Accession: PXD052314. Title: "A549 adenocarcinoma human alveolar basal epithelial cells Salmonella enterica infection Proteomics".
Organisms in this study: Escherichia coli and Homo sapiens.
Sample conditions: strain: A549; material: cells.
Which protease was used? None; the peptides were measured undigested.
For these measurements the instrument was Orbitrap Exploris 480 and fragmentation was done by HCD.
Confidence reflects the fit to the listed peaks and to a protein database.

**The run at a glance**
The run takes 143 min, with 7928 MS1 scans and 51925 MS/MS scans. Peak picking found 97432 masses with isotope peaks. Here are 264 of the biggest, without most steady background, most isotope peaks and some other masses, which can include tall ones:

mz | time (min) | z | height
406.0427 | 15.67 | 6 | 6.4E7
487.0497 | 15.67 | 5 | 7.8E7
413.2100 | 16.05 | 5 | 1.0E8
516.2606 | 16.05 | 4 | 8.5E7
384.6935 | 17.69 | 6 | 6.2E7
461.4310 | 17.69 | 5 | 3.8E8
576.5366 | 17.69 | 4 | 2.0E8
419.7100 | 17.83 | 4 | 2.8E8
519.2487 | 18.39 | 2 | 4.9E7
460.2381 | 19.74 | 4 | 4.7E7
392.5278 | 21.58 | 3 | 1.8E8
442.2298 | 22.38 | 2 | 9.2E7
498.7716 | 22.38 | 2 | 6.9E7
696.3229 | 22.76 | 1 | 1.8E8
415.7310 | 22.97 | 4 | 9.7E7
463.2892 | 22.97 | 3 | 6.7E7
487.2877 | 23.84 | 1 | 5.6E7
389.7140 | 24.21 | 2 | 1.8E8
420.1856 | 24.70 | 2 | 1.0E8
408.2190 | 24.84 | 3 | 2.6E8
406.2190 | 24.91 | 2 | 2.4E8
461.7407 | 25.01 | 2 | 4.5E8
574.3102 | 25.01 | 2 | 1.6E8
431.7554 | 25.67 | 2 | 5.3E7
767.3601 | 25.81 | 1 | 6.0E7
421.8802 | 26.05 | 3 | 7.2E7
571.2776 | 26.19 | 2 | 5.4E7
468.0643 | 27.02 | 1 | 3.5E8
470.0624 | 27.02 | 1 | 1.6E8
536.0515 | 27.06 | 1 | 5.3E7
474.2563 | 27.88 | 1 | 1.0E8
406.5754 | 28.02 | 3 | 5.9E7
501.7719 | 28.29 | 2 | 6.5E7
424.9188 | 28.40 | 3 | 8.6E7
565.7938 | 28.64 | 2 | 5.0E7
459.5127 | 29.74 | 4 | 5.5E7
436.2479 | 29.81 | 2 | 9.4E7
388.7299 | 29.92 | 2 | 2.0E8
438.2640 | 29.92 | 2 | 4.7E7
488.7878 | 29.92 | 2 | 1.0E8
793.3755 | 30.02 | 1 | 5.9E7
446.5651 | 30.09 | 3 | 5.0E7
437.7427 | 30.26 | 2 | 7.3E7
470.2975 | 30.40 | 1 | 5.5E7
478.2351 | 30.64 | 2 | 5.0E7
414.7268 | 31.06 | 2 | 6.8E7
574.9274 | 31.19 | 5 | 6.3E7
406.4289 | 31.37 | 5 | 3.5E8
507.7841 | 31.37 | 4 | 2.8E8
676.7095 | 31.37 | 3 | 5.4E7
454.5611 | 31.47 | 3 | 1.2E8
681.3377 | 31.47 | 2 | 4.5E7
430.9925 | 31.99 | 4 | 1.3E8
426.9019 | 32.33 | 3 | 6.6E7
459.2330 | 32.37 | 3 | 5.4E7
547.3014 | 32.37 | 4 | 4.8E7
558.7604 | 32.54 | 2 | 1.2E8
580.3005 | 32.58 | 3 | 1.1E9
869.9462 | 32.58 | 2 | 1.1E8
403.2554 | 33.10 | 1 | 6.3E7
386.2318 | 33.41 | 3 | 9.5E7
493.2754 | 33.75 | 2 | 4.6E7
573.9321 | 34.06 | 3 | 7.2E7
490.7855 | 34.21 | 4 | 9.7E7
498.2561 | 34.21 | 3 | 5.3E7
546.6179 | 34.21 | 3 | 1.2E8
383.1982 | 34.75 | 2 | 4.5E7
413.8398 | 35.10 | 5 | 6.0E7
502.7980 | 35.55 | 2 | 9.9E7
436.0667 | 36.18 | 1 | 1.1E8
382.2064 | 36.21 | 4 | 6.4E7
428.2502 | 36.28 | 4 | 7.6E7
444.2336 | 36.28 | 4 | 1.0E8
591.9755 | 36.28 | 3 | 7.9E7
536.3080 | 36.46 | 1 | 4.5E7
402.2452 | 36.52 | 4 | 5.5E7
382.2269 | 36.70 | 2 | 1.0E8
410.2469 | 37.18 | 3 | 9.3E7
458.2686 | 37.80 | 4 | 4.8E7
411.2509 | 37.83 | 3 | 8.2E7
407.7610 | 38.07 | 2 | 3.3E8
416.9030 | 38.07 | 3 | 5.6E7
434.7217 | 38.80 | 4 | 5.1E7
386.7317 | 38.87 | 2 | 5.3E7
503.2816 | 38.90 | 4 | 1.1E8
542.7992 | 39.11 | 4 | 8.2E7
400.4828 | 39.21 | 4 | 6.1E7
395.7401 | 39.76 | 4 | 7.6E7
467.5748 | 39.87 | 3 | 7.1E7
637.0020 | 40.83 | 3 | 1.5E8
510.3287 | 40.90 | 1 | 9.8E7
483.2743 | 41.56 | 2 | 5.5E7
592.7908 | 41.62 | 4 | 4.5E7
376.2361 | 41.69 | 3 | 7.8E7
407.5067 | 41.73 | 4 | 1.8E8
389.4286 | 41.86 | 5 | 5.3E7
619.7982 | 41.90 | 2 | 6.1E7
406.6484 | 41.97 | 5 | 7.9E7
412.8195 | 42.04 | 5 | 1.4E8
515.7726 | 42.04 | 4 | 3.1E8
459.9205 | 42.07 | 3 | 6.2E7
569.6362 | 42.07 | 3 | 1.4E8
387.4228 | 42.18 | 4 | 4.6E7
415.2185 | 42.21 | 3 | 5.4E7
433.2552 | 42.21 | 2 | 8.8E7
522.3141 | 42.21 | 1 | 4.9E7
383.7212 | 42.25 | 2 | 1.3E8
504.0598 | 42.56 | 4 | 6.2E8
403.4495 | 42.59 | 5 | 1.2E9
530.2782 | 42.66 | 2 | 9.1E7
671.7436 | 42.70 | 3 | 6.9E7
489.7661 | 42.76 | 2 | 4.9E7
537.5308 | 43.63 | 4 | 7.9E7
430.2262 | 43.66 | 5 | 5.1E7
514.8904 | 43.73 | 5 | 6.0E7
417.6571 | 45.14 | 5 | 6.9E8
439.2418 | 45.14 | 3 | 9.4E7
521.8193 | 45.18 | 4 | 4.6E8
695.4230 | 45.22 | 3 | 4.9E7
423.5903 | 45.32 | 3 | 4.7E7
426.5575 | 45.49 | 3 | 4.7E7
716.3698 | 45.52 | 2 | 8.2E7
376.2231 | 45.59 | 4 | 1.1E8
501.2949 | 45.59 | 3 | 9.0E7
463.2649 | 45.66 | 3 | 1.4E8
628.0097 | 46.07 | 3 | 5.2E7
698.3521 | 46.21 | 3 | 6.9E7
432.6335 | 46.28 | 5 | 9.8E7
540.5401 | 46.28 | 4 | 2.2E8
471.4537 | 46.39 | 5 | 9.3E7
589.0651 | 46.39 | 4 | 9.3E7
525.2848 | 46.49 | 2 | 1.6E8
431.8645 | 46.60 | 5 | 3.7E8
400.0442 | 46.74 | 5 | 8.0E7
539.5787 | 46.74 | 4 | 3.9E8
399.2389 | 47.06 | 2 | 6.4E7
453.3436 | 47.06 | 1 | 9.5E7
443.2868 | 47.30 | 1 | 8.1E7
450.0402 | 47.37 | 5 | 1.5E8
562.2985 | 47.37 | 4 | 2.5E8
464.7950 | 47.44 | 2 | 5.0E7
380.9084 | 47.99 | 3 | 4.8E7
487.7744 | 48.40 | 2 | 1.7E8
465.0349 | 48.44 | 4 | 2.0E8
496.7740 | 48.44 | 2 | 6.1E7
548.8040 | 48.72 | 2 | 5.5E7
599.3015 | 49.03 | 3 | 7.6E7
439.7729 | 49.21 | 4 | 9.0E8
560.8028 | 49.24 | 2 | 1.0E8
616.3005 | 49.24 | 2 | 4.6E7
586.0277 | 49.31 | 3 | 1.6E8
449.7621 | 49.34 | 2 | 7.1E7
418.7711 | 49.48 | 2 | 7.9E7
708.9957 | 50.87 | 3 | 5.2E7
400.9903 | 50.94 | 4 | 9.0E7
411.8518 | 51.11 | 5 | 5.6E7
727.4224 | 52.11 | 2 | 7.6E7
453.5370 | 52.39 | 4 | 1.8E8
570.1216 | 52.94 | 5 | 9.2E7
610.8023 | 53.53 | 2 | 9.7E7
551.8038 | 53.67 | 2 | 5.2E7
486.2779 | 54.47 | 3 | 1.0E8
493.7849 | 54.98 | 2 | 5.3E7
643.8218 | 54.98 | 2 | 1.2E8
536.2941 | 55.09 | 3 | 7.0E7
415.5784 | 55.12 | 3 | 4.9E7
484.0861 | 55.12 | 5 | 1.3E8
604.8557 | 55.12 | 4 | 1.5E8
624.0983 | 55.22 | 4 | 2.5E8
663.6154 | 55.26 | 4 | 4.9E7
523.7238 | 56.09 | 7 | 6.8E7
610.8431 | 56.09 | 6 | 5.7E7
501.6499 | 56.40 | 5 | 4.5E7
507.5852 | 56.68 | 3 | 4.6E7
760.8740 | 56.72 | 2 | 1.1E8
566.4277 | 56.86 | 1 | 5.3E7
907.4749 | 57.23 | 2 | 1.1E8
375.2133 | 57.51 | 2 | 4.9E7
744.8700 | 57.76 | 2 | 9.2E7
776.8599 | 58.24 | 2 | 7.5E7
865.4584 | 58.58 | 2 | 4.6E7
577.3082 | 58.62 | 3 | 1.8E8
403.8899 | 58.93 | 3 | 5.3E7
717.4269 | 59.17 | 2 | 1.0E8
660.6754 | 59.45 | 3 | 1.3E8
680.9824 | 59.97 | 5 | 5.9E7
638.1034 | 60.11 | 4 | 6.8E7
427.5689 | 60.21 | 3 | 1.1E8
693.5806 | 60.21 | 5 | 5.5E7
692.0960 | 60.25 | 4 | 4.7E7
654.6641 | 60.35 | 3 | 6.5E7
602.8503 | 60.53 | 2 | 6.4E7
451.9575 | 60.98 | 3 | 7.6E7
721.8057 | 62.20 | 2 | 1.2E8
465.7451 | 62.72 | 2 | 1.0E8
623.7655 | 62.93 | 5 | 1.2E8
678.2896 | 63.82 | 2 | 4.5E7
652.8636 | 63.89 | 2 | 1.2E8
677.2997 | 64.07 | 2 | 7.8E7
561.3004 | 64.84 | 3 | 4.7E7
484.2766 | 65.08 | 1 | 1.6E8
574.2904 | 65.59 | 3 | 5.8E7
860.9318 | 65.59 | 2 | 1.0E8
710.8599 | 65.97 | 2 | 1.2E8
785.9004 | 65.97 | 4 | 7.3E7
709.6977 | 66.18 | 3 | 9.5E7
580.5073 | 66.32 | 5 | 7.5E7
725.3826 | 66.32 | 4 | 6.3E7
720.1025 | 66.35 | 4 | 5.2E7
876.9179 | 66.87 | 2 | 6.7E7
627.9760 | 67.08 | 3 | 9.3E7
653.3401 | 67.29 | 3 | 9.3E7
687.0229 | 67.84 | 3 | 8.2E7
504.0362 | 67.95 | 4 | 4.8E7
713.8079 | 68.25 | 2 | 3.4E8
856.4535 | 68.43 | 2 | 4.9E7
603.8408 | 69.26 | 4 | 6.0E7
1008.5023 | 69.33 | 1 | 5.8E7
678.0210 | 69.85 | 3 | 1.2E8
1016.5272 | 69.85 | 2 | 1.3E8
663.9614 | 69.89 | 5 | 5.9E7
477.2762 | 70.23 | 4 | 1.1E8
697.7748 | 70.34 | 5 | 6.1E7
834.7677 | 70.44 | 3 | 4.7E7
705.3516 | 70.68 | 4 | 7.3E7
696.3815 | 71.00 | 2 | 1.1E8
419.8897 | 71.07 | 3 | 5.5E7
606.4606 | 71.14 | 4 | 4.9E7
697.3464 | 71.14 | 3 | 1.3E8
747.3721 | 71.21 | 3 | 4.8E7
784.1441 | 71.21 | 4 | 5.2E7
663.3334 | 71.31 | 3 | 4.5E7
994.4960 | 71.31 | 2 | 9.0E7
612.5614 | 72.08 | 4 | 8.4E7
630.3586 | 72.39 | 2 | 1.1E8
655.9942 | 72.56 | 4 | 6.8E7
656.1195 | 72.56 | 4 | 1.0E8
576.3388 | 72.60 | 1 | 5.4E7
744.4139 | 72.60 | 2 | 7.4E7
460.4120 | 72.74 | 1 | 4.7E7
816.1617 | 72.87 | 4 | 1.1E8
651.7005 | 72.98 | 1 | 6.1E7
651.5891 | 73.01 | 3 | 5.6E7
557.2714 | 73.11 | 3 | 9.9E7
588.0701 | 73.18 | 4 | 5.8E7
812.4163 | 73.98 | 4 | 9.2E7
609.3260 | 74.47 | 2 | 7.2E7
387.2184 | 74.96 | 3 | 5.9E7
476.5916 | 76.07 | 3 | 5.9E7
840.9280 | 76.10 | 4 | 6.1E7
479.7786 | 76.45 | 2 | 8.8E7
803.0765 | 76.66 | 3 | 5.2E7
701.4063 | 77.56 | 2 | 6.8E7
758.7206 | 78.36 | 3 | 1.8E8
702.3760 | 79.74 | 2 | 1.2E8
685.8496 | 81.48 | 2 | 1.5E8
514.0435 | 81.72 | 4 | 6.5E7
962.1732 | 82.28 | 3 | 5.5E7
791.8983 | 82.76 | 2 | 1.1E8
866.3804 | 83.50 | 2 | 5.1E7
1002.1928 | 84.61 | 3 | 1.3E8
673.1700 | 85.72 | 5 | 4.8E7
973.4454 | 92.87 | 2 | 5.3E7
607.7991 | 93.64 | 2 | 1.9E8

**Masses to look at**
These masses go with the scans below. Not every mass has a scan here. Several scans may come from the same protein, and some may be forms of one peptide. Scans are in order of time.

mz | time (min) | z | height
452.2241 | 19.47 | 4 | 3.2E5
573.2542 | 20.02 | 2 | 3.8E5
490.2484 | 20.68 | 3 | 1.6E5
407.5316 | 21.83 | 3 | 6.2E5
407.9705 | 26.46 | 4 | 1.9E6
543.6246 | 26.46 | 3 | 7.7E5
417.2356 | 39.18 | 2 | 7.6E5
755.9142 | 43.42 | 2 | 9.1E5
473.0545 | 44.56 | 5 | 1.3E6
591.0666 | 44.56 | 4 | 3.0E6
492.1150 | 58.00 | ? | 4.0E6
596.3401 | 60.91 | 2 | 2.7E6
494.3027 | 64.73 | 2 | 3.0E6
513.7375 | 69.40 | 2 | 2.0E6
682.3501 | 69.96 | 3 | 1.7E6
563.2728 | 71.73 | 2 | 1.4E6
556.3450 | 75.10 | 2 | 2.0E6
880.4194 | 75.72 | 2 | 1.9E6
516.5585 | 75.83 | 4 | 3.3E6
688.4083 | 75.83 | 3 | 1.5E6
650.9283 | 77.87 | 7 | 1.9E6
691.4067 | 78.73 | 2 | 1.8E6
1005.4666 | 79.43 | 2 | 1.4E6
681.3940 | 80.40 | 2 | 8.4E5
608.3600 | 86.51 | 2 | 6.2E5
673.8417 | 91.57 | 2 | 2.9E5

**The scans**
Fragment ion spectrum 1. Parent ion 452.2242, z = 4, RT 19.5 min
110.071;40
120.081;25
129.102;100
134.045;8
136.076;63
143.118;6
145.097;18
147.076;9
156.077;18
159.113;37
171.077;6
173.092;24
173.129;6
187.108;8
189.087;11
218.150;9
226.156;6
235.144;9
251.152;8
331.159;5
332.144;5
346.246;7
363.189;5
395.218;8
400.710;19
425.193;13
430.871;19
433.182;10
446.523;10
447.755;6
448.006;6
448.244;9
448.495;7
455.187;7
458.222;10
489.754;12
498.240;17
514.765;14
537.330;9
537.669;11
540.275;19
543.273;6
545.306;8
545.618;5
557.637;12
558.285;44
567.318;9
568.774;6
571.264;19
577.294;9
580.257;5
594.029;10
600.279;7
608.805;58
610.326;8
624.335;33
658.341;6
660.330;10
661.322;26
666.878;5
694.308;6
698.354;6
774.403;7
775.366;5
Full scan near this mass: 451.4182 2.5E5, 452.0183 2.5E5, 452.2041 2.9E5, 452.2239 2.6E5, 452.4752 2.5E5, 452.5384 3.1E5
Fragment assignments: 110.07 [Imm-H]; 145.10 [a2]; 156.08 [y1]; 173.09 [b2]; 331.16 [internal GSSV]; 400.71 [y7++]; 458.22 [y8++]; 514.77 [y9++]; 558.29 [y10++]; 608.81 [y11++]; 624.34 [y5-H2O]; 658.34 [y12++]
Sequence: TASGSSVTSLDGTRSRSH
Posterior probability: 90%
Source protein: Protein NDRG1 (NDRG1, Q92597)

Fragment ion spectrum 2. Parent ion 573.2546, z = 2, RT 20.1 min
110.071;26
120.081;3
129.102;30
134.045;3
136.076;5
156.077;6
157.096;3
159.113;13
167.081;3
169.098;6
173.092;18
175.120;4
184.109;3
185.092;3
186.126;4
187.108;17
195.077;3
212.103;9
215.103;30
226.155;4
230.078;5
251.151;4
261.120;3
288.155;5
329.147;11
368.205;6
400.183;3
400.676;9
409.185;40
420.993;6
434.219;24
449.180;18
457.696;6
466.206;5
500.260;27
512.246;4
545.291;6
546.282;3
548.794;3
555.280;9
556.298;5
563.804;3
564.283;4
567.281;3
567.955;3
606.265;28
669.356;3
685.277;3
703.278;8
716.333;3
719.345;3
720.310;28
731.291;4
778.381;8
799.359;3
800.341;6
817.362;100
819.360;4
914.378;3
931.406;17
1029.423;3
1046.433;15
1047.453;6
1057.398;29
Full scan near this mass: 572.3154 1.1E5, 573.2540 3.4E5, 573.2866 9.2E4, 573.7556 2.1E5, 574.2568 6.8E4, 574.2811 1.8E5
Fragment assignments: 184.11 [internal NP-CO]; 187.11 [a2]; 212.10 [internal NP]; 215.10 [b2]; 230.08 [internal DN]; 329.15 [b3]; 400.18 [y8-H2O++]; 400.68 [y8-NH3++]; 409.19 [y8++]; 434.22 [y4]; 457.70 [y9-NH3++]; 466.21 [y9++]; 606.27 [y6]; 703.28 [y7-NH3]; 720.31 [y7]; 799.36 [y8-H2O]; 800.34 [y8-NH3]; 817.36 [y8]; 914.38 [y9-NH3]; 931.41 [y9]; 1046.43 [y10]
Sequence: VDNPNGDGRCV
Posterior probability: 99%
Source protein: Egl nine homolog 1 (EGLN1, Q9GZT9)

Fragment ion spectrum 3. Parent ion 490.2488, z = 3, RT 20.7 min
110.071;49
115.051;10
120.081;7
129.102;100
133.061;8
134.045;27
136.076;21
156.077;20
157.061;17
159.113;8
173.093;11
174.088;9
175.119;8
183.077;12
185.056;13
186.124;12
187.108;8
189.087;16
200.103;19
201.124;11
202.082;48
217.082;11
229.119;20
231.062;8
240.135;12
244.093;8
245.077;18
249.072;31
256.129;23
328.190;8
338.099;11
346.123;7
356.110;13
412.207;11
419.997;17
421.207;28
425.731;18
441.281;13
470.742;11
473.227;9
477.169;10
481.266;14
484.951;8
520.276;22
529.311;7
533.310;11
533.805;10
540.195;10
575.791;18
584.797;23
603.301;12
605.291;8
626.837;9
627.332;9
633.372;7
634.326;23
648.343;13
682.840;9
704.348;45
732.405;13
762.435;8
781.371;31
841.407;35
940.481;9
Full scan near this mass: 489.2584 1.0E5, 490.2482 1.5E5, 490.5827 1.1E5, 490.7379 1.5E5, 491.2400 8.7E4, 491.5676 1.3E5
Fragment assignments: 110.07 [Imm-H]; 136.08 [Imm-Y]; 156.08 [y1]; 174.09 [a2]; 185.06 [b2-NH3]; 202.08 [b2]; 421.21 [y6++]; 470.74 [y7++]; 520.28 [y8++]; 575.79 [y9-H2O++]; 584.80 [y9++]; 603.30 [y4]; 634.33 [y10++]; 682.84 [y11-NH3++]; 704.35 [y5]; 841.41 [y6]; 940.48 [y7]
Sequence: SNVEVVHTYRQH
Posterior probability: 99%
Source protein: Protein NDRG1 (NDRG1, Q92597)
Probable second peptide in the scan: AQKIYGADD/2 at m/z 490.74, with 134.05 [y1]; 200.10 [b2]; 249.07 [y2]; 441.28 [b4]; 540.20 [y5]; 732.41 [b7]; 781.37 [y7]

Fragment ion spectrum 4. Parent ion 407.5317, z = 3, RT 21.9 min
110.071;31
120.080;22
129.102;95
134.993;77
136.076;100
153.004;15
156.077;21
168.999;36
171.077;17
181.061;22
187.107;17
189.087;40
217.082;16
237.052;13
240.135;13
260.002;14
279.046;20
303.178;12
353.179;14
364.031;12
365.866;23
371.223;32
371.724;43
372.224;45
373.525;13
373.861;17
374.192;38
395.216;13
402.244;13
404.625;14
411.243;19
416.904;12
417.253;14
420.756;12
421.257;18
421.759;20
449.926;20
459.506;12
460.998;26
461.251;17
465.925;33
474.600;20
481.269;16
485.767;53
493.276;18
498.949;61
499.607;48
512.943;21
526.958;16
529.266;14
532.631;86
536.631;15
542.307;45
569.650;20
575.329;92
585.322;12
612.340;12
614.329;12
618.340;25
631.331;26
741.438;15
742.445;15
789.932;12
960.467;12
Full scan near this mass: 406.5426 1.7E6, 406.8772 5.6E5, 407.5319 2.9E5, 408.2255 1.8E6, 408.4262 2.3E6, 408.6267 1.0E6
Fragment assignments: 110.07 [Imm-H]; 136.08 [Imm-Y]; 156.08 [y1]; 353.18 [y10+++]; 411.24 [y3]; 529.27 [y10++]; 631.33 [y5]; 960.47 [y9]
Sequence: YPGNGTGYVRH
Posterior probability: 90%
Source protein: Egl nine homolog 1 (EGLN1, Q9GZT9) (or a close relative)

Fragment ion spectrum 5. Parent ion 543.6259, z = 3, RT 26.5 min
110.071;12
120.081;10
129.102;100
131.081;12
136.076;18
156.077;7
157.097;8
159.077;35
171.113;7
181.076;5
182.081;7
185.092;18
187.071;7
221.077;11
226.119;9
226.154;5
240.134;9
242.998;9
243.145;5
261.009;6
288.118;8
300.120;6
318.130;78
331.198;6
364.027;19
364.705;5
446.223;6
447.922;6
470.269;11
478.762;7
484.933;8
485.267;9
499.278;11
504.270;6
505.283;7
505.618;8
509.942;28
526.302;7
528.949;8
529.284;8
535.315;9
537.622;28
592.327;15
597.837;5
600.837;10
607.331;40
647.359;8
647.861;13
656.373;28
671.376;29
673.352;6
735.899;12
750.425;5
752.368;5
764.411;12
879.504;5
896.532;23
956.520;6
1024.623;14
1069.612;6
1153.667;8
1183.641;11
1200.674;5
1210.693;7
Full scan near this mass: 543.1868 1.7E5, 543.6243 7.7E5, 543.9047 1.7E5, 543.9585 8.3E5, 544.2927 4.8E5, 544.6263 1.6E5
Fragment assignments: 129.10 [internal GV-CO]; 131.08 [a2]; 157.10 [internal GV]; 159.08 [b2]; 185.09 [internal PS]; 187.07 [internal GE]; 221.08 [y2]; 226.15 [internal KP]; 243.15 [internal NK]; 288.12 [b3]; 300.12 [y3-H2O]; 318.13 [y3]; 364.71 [b7++]; 446.22 [y4]; 447.92 [y12+++]; 478.76 [b9++]; 509.94 [y14+++]; 526.30 [b10-H2O++]; 529.28 [y9++]; 537.62 [precursor-H2O+++]; 592.33 [b11++]; 607.33 [y11++]; 647.86 [b12-NH3++]; 656.37 [b12++]; 671.38 [y12++]; 673.35 [y6]; 735.90 [y13++]; 764.41 [y14++]; 956.52 [b9]; 1183.64 [b11]
Sequence: TGEKGVRVELNKPSD
Posterior probability: 99%
Source protein: Egl nine homolog 1 (EGLN1, Q9GZT9)

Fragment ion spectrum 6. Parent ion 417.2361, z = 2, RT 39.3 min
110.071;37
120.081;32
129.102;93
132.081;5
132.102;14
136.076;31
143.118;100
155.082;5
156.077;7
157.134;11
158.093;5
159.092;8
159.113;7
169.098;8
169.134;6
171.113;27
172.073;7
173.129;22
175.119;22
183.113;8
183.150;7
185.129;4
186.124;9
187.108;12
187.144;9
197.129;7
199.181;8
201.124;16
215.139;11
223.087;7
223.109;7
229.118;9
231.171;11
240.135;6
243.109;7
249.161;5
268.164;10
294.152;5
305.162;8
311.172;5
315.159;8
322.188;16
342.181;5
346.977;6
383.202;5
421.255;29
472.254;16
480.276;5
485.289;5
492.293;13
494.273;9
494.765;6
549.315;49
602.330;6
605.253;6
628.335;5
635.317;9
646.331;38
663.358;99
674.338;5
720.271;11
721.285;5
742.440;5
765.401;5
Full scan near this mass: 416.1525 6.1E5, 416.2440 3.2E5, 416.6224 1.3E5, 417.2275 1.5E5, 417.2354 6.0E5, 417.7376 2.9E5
Fragment assignments: 120.08 [Imm-F]; 143.12 [a2]; 158.09 [y1-NH3]; 171.11 [b2]; 172.07 [internal NG]; 175.12 [y1]; 243.11 [internal NGA]; 305.16 [y2-NH3]; 322.19 [y2]; 342.18 [b4]; 421.26 [y3]; 492.29 [y4]; 494.27 [b6-H2O]; 549.32 [y5]; 646.33 [y6-NH3]; 663.36 [y6]
Sequence: GLNGAVFR
Posterior probability: 98%
Source protein: D-3-phosphoglycerate dehydrogenase (PHGDH, O43175)

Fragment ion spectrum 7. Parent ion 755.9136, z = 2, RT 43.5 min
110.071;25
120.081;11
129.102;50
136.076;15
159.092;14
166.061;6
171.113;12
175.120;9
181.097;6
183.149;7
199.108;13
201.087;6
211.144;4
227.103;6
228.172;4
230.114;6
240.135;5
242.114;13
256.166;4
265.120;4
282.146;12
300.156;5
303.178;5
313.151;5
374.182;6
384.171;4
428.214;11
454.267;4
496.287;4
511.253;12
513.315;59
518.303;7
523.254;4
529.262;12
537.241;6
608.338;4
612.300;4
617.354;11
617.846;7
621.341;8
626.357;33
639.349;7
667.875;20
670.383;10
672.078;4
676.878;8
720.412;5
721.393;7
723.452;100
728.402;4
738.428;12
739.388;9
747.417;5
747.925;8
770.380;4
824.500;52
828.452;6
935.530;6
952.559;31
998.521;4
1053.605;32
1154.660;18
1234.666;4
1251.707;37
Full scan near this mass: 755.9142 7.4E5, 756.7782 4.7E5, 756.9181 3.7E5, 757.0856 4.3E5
Fragment assignments: 171.11 [internal TP-CO]; 175.12 [y1]; 181.10 [internal TP-H2O]; 183.15 [internal PI-CO]; 199.11 [internal TP]; 211.14 [internal PI]; 230.11 [internal TQ]; 242.11 [b3-H2O]; 282.15 [internal TPT-H2O]; 300.16 [internal TPT]; 303.18 [y2]; 428.21 [internal PTTQ]; 496.29 [y4-NH3]; 513.32 [y4]; 518.30 [y9-H2O++]; 529.26 [internal PTTQT]; 617.35 [y11-H2O++]; 617.85 [y11-NH3++]; 626.36 [y11++]; 667.88 [y12-H2O++]; 676.88 [y12++]; 723.45 [y6]; 824.50 [y7]; 935.53 [y8-NH3]; 952.56 [y8]; 998.52 [b10]; 1053.61 [y9]; 1154.66 [y10]; 1251.71 [y11]
Sequence: ASTPTTQTPIPLQR
Posterior probability: 99%
Source protein: Mannose-6-phosphate isomerase (MPI, P34949)

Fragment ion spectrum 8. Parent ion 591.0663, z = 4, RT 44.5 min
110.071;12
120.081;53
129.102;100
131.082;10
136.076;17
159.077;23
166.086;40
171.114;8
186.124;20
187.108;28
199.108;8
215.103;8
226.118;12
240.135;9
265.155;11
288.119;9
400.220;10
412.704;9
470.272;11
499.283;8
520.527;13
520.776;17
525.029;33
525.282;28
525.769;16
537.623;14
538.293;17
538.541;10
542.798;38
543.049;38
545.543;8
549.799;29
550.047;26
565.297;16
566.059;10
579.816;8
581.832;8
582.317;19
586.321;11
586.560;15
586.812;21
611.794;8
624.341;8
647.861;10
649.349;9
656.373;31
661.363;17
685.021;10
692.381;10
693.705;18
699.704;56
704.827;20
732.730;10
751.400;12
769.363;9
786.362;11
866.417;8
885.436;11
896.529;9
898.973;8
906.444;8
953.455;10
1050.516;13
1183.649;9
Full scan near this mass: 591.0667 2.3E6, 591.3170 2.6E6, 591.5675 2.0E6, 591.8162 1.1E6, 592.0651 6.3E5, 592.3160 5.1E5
Compared with scan 5, the neutral mass is about 732.38 Da heavier. Shared peaks include that scan's b2, b3, b11 and b12++. Shifted by that mass: that scan's y2 to 953.46 (y9 here), y3 to 1050.52 (y10 here).
Fragment assignments: 120.08 [Imm-F]; 131.08 [a2]; 159.08 [b2]; 166.09 [y1]; 265.16 [y2]; 288.12 [b3]; 400.22 [internal VGKD]; 470.27 [b13+++]; 499.28 [b14+++]; 525.77 [y10++]; 537.62 [b15+++]; 565.30 [y5]; 586.56 [precursor-H2O++++]; 586.81 [precursor-NH3++++]; 647.86 [b12-NH3++]; 649.35 [y18+++]; 656.37 [b12++]; 661.36 [b19+++]; 699.70 [b20+++]; 732.73 [b21+++]; 751.40 [y7]; 866.42 [y8]; 898.97 [b17++]; 953.46 [y9]; 1050.52 [y10]; 1183.65 [b11]
Sequence: TGEKGVRVELNKPSDSVGKDVF
Posterior probability: 99%
Source protein: Egl nine homolog 1 (EGLN1, Q9GZT9)

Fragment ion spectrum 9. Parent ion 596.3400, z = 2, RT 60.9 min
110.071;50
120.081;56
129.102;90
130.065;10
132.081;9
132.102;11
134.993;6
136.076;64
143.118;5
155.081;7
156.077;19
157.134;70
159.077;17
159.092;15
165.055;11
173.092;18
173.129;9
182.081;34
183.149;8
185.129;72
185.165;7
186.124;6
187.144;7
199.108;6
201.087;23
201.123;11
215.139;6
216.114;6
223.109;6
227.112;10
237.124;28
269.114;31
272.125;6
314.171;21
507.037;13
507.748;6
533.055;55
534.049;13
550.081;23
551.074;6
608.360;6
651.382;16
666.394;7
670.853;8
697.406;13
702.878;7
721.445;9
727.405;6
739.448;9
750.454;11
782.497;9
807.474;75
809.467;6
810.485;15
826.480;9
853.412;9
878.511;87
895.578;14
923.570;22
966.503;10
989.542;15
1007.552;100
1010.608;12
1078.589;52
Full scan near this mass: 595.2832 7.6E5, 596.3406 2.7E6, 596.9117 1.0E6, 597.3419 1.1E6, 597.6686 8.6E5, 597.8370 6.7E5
Fragment assignments: 136.08 [Imm-Y]; 157.13 [a2]; 173.09 [internal AE-CO]; 173.13 [internal LS-CO]; 182.08 [y1]; 185.13 [b2]; 201.09 [internal AE]; 201.12 [internal LS]; 269.11 [y2]; 272.13 [internal AEA]; 314.17 [b3]; 651.38 [y5]; 697.41 [b7]; 750.45 [y6]; 807.47 [y7]; 810.49 [b8]; 878.51 [y8]; 895.58 [a9]; 923.57 [b9]; 989.54 [y9-H2O]; 1007.55 [y9]; 1010.61 [b10]; 1078.59 [y10]
Sequence: LAEAGVRLLSY
Posterior probability: 99%
Source protein: D-3-phosphoglycerate dehydrogenase (PHGDH, O43175)

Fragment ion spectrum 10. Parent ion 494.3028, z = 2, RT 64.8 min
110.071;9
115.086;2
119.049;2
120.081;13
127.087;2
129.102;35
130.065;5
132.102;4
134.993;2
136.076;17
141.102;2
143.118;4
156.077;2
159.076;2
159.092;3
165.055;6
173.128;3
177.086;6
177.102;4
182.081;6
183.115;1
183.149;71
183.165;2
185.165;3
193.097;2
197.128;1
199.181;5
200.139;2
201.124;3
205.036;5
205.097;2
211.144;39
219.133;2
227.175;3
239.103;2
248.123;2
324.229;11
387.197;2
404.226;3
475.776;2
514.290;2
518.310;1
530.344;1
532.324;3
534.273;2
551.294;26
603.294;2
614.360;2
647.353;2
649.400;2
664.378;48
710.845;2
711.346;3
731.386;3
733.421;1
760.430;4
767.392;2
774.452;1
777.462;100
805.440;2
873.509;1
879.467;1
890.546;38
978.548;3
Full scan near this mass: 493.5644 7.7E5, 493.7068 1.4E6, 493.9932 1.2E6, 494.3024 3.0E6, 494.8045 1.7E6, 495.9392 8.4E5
Fragment assignments: 120.08 [Imm-F]; 183.15 [a2]; 199.18 [internal LL-CO]; 211.14 [b2]; 227.18 [internal LL]; 248.12 [y2]; 324.23 [b3]; 387.20 [y3-NH3]; 404.23 [y3]; 518.31 [internal LFRT]; 530.34 [internal LLFR]; 551.29 [y4]; 647.35 [y5-NH3]; 664.38 [y5]; 760.43 [y6-NH3]; 777.46 [y6]; 890.55 [y7]
Sequence: PLLLFRTQ
Posterior probability: 99%
Source protein: D-3-phosphoglycerate dehydrogenase (PHGDH, O43175)

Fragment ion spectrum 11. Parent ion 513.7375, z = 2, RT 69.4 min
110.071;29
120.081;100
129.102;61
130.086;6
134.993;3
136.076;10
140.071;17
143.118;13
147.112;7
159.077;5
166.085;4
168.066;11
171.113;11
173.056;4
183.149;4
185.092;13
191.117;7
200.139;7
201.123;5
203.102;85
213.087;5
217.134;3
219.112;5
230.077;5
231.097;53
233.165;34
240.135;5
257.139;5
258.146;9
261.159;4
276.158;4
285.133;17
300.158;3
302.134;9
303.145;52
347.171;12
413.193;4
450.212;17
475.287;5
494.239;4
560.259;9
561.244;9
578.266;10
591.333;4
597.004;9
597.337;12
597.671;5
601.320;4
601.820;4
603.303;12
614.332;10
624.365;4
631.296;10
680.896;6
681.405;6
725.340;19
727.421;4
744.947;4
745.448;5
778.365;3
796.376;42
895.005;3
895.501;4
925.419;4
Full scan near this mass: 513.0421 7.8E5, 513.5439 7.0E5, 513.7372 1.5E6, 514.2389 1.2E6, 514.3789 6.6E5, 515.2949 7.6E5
Fragment assignments: 110.07 [Imm-H]; 120.08 [Imm-F]; 166.09 [y1]; 191.12 [internal AF-CO]; 203.10 [a2]; 213.09 [b2-H2O]; 219.11 [internal AF]; 231.10 [b2]; 285.13 [y2-H2O]; 302.13 [b3]; 303.15 [y2]; 347.17 [internal AFQ]; 413.19 [internal QFH]; 450.21 [y3]; 494.24 [internal AFQF]; 560.26 [y4-H2O]; 561.24 [y4-NH3]; 578.27 [y4]; 725.34 [y5]; 796.38 [y6]; 925.42 [y7]
Sequence: TEAFQFHF
Posterior probability: 99%
Source protein: D-3-phosphoglycerate dehydrogenase (PHGDH, O43175)

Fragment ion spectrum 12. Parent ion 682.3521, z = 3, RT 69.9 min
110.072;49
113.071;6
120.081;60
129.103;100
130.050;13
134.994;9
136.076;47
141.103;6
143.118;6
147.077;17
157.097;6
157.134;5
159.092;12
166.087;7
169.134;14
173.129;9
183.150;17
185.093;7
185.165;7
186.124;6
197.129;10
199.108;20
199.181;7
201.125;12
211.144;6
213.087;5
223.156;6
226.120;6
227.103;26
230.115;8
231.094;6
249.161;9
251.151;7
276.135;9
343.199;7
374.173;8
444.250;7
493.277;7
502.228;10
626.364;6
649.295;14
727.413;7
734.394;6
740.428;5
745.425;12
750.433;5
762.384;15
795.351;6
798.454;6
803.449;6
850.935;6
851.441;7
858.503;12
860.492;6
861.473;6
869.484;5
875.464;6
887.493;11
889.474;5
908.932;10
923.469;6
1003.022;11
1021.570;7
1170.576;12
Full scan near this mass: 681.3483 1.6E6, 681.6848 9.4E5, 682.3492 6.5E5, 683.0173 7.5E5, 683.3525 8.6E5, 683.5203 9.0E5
Fragment assignments: 110.07 [Imm-H]; 120.08 [Imm-F]; 199.11 [a2]; 227.10 [b2]; 230.12 [y2-H2O]; 231.09 [y2-NH3]; 374.17 [b3]; 502.23 [b4]; 626.36 [y5]; 649.30 [b5]; 727.41 [y6]; 734.39 [a6]; 762.38 [b6]; 798.45 [y7]; 869.48 [y8]; 875.46 [b7]; 1170.58 [y11]
Sequence: PEFQFLIGDEAATHLKQT
Posterior probability: 99%
Source protein: Mannose-6-phosphate isomerase (MPI, P34949)

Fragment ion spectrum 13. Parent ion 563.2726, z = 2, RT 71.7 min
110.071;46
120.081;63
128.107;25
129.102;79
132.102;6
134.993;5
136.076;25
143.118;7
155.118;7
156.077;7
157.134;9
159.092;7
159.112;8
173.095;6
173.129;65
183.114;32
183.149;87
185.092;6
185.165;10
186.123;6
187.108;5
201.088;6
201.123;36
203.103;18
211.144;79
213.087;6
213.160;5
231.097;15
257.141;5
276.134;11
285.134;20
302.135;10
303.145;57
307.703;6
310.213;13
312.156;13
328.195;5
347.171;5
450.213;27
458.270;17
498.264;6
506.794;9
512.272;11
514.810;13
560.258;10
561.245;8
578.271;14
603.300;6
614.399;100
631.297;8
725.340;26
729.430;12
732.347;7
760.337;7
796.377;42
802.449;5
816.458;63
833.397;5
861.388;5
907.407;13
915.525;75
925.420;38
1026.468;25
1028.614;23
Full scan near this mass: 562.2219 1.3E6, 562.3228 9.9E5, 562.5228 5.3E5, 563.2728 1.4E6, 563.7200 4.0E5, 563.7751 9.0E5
Relative to scan 11, this peptide measures about 99.07 Da heavier. Recurring here: that scan's y2, y3, y4, y5, y6 and y7.
Fragment assignments: 110.07 [Imm-H]; 120.08 [Imm-F]; 173.13 [a2]; 183.11 [b2-H2O]; 201.12 [b2]; 285.13 [y2-H2O]; 302.14 [internal TEA]; 303.15 [y2]; 312.16 [b3-H2O]; 347.17 [internal AFQ]; 450.21 [y3]; 560.26 [y4-H2O]; 561.25 [y4-NH3]; 578.27 [y4]; 725.34 [y5]; 796.38 [y6]; 907.41 [y7-H2O]; 925.42 [y7]; 1026.47 [y8]
Sequence: VTEAFQFHF
Posterior probability: 99%
Source protein: D-3-phosphoglycerate dehydrogenase (PHGDH, O43175)

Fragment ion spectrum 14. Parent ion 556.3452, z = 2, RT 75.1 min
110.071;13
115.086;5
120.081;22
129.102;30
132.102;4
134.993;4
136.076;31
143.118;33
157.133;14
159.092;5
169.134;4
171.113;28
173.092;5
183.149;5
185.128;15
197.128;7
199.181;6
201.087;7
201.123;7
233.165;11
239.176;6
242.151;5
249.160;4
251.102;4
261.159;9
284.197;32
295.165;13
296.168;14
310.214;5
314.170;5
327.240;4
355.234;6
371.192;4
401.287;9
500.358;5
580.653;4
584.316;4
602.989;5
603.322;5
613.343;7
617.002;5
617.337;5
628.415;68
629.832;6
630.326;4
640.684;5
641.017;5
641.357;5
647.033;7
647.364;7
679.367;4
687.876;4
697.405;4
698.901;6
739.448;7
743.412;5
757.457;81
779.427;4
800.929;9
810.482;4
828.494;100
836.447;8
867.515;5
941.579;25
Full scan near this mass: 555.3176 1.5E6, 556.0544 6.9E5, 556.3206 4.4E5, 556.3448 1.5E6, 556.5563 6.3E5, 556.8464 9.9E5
Fragment assignments: 132.10 [y1]; 143.12 [a2]; 157.13 [internal LA-CO]; 171.11 [b2]; 173.09 [internal AE-CO]; 185.13 [internal LA]; 201.09 [internal AE]; 284.20 [b3]; 314.17 [internal LAE]; 327.24 [a4]; 355.23 [b4]; 401.29 [y3]; 500.36 [y4]; 628.42 [y6]; 739.45 [y7-H2O]; 757.46 [y7]; 810.48 [y8-H2O]; 828.49 [y8]; 941.58 [y9]
Sequence: GLLAEAGVRLL
Posterior probability: 99%
Source protein: D-3-phosphoglycerate dehydrogenase (PHGDH, O43175)

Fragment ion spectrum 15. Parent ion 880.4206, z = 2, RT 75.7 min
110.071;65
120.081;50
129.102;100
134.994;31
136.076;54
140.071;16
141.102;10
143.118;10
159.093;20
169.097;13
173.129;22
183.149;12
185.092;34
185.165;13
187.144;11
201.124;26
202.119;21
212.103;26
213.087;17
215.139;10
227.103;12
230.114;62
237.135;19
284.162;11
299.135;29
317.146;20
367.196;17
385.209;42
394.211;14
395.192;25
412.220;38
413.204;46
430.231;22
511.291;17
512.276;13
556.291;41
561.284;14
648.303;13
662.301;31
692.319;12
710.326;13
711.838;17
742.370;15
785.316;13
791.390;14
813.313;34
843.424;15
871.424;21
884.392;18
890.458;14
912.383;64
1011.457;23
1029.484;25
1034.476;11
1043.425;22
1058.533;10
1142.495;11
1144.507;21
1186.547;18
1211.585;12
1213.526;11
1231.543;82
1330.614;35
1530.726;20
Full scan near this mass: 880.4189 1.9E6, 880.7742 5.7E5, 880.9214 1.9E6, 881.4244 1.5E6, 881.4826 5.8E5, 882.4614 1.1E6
Fragment assignments: 110.07 [Imm-H]; 159.09 [Imm-W]; 173.13 [internal SL-CO]; 201.12 [internal SL]; 202.12 [a2]; 212.10 [b2-H2O]; 213.09 [b2-NH3]; 230.11 [b2]; 237.14 [internal HV]; 299.14 [b3-H2O]; 317.15 [b3]; 412.22 [b4-H2O]; 413.20 [b4-NH3]; 430.23 [b4]; 511.29 [b5-H2O]; 512.28 [b5-NH3]; 556.29 [y5]; 662.30 [b12-H2O++]; 711.84 [b13-H2O++]; 742.37 [y6]; 843.42 [y7]; 871.42 [precursor-H2O++]; 1029.48 [y9]; 1144.51 [y10]; 1186.55 [b11-H2O]; 1213.53 [y11-H2O]; 1231.54 [y11]; 1330.61 [y12]; 1530.73 [y14]
Sequence: QTSLVSDGETWHVMGI
Posterior probability: 99%
Source protein: D-3-phosphoglycerate dehydrogenase (PHGDH, O43175)

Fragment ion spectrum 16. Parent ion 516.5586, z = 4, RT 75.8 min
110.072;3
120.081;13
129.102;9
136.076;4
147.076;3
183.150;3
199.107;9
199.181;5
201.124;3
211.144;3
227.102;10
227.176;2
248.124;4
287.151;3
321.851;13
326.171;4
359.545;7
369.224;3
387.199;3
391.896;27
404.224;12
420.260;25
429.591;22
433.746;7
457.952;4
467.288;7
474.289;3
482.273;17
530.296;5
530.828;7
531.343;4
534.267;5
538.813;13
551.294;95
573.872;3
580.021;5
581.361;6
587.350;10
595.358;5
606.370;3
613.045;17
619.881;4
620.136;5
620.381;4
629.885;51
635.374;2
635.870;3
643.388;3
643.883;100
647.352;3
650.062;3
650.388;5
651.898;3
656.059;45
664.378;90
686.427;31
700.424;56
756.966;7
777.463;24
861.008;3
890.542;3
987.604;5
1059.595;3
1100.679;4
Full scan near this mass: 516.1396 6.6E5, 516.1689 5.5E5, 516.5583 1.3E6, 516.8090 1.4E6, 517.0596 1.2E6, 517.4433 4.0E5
Against scan 10, the neutral mass is about 1075.61 Da heavier. Recurring here: that scan's y2, y3, y4, y5, y6 and y7.
Fragment assignments: 120.08 [Imm-F]; 147.08 [y1]; 183.15 [internal PL-CO]; 199.11 [a2]; 199.18 [internal LL-CO]; 211.14 [internal PL]; 227.10 [b2]; 227.18 [internal LL]; 248.12 [y2]; 321.85 [b8+++]; 326.17 [b3]; 359.55 [b9+++]; 387.20 [y3-NH3]; 391.90 [b10+++]; 404.22 [y3]; 429.59 [b11+++]; 467.29 [b12+++]; 482.27 [b8++]; 530.30 [b9-NH3++]; 534.27 [y4-NH3]; 538.81 [b9++]; 551.29 [y4]; 580.02 [y14+++]; 613.05 [y15+++]; 635.37 [b11-NH3++]; 635.87 [b11-NH3++ isotope]; 643.88 [b11++]; 647.35 [y5-NH3]; 656.06 [y16+++]; 664.38 [y5]; 700.42 [b12++]; 756.97 [b13++]; 777.46 [y6]; 861.01 [y14-NH3++]; 890.54 [y7]; 987.60 [y8]; 1059.60 [b9-NH3]; 1100.68 [y9]
Sequence: PEVPLRRDLPLLLFRTQ
Posterior probability: 99%
Source protein: D-3-phosphoglycerate dehydrogenase (PHGDH, O43175)

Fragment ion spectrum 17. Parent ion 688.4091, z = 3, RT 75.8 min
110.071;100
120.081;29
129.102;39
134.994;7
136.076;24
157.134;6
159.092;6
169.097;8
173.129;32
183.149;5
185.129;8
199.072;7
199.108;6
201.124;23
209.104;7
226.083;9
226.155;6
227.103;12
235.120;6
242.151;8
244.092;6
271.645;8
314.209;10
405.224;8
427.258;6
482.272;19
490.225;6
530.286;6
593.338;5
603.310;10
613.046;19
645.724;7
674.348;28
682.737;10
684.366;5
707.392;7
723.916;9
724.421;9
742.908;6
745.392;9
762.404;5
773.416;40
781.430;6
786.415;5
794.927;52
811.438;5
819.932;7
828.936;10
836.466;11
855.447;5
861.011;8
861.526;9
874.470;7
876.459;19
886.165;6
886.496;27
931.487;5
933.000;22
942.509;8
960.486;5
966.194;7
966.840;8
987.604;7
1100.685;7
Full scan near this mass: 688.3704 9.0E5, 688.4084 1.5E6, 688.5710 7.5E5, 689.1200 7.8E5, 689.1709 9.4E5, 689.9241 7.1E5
Same neutral mass as scan 16, in a different charge state and at about the same time. Shared peaks include that scan's b2, b8++, y8, y9 and y15+++.
Fragment assignments: 120.08 [Imm-F]; 199.11 [a2]; 227.10 [b2]; 482.27 [b8++]; 613.05 [y15+++]; 682.74 [precursor-NH3+++]; 861.01 [y14-NH3++]; 987.60 [y8]; 1100.69 [y9]
Sequence: PEVPLRRDLPLLLFRTQ
Posterior probability: 60%
Source protein: D-3-phosphoglycerate dehydrogenase (PHGDH, O43175), if the peptide is right
Probable second peptide in the scan: ENPKFRILTEAEIDAHLVALAERD/4 at m/z 688.37, with 244.09 [b2]; 490.23 [y4]; 603.31 [y5]; 674.35 [y6]; 773.42 [y7]; 886.50 [y8]

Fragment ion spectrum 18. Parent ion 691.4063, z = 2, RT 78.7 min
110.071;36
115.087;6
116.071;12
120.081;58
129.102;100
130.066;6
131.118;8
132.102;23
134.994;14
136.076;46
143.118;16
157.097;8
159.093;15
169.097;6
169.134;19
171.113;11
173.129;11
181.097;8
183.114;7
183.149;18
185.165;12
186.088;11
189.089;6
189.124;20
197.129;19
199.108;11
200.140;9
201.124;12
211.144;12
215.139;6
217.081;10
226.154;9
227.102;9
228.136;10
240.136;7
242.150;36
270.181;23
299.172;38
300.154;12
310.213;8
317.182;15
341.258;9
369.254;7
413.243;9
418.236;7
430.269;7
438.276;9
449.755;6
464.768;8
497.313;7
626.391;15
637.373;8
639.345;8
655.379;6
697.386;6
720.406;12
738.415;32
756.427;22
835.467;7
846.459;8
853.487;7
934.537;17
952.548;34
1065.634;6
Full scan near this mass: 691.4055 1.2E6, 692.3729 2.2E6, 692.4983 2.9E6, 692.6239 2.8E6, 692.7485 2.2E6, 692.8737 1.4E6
Fragment assignments: 129.10 [a2]; 132.10 [y1]; 157.10 [b2]; 171.11 [y2-H2O]; 189.12 [y2]; 270.18 [b3]; 299.17 [y3-H2O]; 300.15 [y3-NH3]; 310.21 [internal PVL]; 317.18 [y3]; 341.26 [a4]; 369.25 [b4]; 413.24 [y4-NH3]; 430.27 [y4]; 438.28 [internal PVLQ]; 497.31 [b5]; 626.39 [y6]; 637.37 [b7-H2O]; 655.38 [b7]; 738.42 [b8-H2O]; 756.43 [b8]; 835.47 [b9-H2O]; 853.49 [b9]; 934.54 [b10-H2O]; 952.55 [b10]; 1065.63 [b11]
Sequence: VGLVQGTTPVLQGL
Posterior probability: 99%
Source protein: D-3-phosphoglycerate dehydrogenase (PHGDH, O43175)

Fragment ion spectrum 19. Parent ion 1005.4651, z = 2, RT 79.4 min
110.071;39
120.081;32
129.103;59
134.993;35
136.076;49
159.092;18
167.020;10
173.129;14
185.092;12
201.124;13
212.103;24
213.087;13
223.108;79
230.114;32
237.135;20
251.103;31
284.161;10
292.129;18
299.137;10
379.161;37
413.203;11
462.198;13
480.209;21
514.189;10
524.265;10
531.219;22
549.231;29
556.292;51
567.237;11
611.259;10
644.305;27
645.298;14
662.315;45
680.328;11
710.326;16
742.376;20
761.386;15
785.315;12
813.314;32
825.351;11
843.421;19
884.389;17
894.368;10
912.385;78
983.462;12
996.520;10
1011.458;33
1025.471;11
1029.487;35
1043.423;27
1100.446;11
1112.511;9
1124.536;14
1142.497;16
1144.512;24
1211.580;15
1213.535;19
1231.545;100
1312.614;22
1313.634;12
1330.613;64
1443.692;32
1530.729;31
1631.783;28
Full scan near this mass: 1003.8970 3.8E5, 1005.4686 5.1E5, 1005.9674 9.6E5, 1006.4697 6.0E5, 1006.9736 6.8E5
Compared with scan 15, the neutral mass is about 250.09 Da heavier. Shared peaks include that scan's y5, y6, y7, y9, y10, y11, y12 and y14. Moved by the same mass: that scan's b2 to 480.21 (b4 here), b3 to 567.24 (b5 here), b4 to 680.33 (b6 here).
Fragment assignments: 110.07 [Imm-H]; 136.08 [Imm-Y]; 159.09 [Imm-W]; 173.13 [internal SL-CO]; 201.12 [internal SL]; 212.10 [internal QT-H2O]; 223.11 [a2]; 230.11 [internal QT]; 237.14 [internal HV]; 251.10 [b2]; 292.13 [internal YQ]; 379.16 [b3]; 462.20 [b4-H2O]; 480.21 [b4]; 524.27 [internal TWHV]; 549.23 [b5-H2O]; 556.29 [y5]; 567.24 [b5]; 662.32 [b6-H2O]; 680.33 [b6]; 742.38 [y6]; 761.39 [b7-H2O]; 843.42 [y7]; 1029.49 [y9]; 1144.51 [y10]; 1213.54 [y11-H2O]; 1231.55 [y11]; 1312.61 [y12-H2O]; 1330.61 [y12]; 1443.69 [y13]; 1530.73 [y14]; 1631.78 [y15]
Sequence: SYQTSLVSDGETWHVMGI
Posterior probability: 99%
Source protein: D-3-phosphoglycerate dehydrogenase (PHGDH, O43175)

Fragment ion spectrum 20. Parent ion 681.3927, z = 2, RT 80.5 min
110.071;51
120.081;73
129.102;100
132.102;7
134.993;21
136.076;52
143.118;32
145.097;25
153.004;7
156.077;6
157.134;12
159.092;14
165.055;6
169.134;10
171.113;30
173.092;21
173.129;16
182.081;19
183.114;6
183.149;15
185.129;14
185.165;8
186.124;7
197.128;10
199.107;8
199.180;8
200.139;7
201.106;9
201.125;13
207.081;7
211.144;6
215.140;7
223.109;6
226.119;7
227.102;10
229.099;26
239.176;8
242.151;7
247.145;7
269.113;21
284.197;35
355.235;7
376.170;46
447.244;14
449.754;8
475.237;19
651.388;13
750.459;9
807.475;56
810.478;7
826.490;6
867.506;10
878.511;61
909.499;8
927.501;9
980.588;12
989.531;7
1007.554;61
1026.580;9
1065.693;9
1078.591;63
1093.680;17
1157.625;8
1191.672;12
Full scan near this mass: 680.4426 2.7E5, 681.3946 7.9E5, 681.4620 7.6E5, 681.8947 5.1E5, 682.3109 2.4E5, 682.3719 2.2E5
Relative to scan 9, the neutral mass is about 170.11 Da heavier. The peaks in common include scan 9's y1, y2, y5, y6, y7, y8, y9 and y10. Moved by the same mass: that scan's b2 to 355.24 (b4 here), b7 to 867.51 (b9 here), b8 to 980.59 (b10 here), b9 to 1093.68 (b11 here).
Fragment assignments: 136.08 [Imm-Y]; 143.12 [a2]; 157.13 [internal LA-CO]; 171.11 [b2]; 173.13 [internal LS-CO]; 182.08 [y1]; 183.11 [internal LS-H2O]; 185.13 [internal LA]; 201.13 [internal LS]; 269.11 [y2]; 284.20 [b3]; 355.24 [b4]; 651.39 [y5]; 750.46 [y6]; 807.48 [y7]; 867.51 [b9]; 878.51 [y8]; 980.59 [b10]; 1007.55 [y9]; 1078.59 [y10]; 1093.68 [b11]; 1191.67 [y11]
Sequence: GLLAEAGVRLLSY
Posterior probability: 99%
Source protein: D-3-phosphoglycerate dehydrogenase (PHGDH, O43175)

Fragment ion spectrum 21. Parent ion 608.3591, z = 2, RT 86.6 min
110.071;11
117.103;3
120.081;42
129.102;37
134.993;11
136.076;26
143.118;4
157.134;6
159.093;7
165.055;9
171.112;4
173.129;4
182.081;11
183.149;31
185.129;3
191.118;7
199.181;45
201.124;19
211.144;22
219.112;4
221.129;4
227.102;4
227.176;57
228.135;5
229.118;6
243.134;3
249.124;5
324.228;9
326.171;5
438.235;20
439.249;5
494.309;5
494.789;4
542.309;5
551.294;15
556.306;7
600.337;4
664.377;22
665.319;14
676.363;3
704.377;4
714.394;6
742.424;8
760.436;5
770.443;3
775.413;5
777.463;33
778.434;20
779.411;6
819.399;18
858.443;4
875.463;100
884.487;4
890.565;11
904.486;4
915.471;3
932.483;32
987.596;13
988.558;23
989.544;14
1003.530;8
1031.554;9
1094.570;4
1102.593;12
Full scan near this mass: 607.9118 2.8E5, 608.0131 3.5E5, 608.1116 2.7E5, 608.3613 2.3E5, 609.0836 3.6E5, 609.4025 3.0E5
Relative to scan 10, this peptide measures about 228.11 Da heavier. The peaks in common include scan 10's y4, y5 and y6. Moved by the same mass: scan 10's b2 to 439.25 (b4 here).
Fragment assignments: 120.08 [Imm-F]; 201.12 [a2]; 229.12 [b2]; 326.17 [b3]; 439.25 [b4]; 494.31 [y8++]; 551.29 [y4]; 664.38 [y5]; 760.44 [y6-NH3]; 777.46 [y6]; 987.60 [y8]
Sequence: DLPLLLFRTQ
Posterior probability: 90%
Source protein: D-3-phosphoglycerate dehydrogenase (PHGDH, O43175)

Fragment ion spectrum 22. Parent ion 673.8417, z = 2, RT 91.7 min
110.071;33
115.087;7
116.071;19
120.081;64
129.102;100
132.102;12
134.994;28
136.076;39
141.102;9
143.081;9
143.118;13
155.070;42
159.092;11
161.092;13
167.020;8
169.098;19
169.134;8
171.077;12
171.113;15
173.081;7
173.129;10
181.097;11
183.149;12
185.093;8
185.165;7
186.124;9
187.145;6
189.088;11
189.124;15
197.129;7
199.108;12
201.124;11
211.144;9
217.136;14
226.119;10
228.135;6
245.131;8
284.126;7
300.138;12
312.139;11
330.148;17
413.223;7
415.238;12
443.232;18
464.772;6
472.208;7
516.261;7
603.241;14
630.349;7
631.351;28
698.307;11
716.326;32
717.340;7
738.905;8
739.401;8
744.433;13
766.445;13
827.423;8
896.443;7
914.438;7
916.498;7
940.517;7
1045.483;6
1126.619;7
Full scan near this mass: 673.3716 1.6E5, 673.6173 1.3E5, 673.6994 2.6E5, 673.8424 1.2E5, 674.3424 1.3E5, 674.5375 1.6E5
Fragment assignments: 132.10 [y1]; 161.09 [a2]; 171.08 [b2-H2O]; 171.11 [y2-H2O]; 189.09 [b2]; 189.12 [y2]; 415.24 [y4-H2O]; 472.21 [b5]; 603.24 [b6]; 631.35 [y6]; 698.31 [b7-H2O]; 716.33 [b7]; 744.43 [y7]; 914.44 [b9]; 1045.48 [b10]
Sequence: TSDPAMLPTMIGL
Posterior probability: 99%
Source protein: D-3-phosphoglycerate dehydrogenase (PHGDH, O43175)

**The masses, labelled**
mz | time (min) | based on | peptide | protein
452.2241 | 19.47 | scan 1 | TASGSSVTSLDGTRSRSH | NDRG1
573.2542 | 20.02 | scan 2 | VDNPNGDGRCV | EGLN1
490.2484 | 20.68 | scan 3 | SNVEVVHTYRQH | NDRG1
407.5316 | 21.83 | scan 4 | YPGNGTGYVRH | EGLN1 (or a close relative)
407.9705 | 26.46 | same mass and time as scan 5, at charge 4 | TGEKGVRVELNKPSD | EGLN1
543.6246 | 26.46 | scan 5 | TGEKGVRVELNKPSD | EGLN1
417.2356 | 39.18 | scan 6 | GLNGAVFR | PHGDH
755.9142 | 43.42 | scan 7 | ASTPTTQTPIPLQR | MPI
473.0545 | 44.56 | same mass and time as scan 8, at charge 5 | TGEKGVRVELNKPSDSVGKDVF | EGLN1
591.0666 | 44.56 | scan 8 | TGEKGVRVELNKPSDSVGKDVF | EGLN1
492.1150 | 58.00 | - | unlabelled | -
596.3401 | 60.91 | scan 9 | LAEAGVRLLSY | PHGDH
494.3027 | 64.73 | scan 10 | PLLLFRTQ | PHGDH
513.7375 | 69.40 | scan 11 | TEAFQFHF | PHGDH
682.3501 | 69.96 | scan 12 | PEFQFLIGDEAATHLKQT | MPI
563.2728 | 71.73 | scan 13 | VTEAFQFHF | PHGDH
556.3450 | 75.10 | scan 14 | GLLAEAGVRLL | PHGDH
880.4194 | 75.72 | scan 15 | QTSLVSDGETWHVMGI | PHGDH
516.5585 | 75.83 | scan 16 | PEVPLRRDLPLLLFRTQ | PHGDH
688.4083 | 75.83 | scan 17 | PEVPLRRDLPLLLFRTQ (uncertain) | PHGDH, if the peptide is right
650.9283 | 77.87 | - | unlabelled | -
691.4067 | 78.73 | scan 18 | VGLVQGTTPVLQGL | PHGDH
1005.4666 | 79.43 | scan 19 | SYQTSLVSDGETWHVMGI | PHGDH
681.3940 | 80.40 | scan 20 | GLLAEAGVRLLSY | PHGDH
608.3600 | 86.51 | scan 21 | DLPLLLFRTQ | PHGDH
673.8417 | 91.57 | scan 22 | TSDPAMLPTMIGL | PHGDH

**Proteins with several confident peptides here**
- Scans 1 and 3: 2 peptides of Protein NDRG1 (NDRG1, Q92597). These scans cover residues 203-214 and 328-345 of its 394 residues.
- Scans 2, 4, 5 and 8: 4 peptides of Egl nine homolog 1 (EGLN1, Q9GZT9). These scans cover residues 303-324 and 405-426 of its 426 residues. 1 of the peptides could also come from a close relative.
- Scans 6, 9, 10, 11, 13, 14, 15, 16, 18, 19, 20, 21 and 22: 13 peptides of D-3-phosphoglycerate dehydrogenase (PHGDH, O43175). These scans cover residues 435-511 and 525-533 of its 533 residues. Scan 17 may belong here too.
- Scans 7 and 12: 2 peptides of Mannose-6-phosphate isomerase (MPI, P34949). These scans cover residues 165-182 and 379-392 of its 423 residues.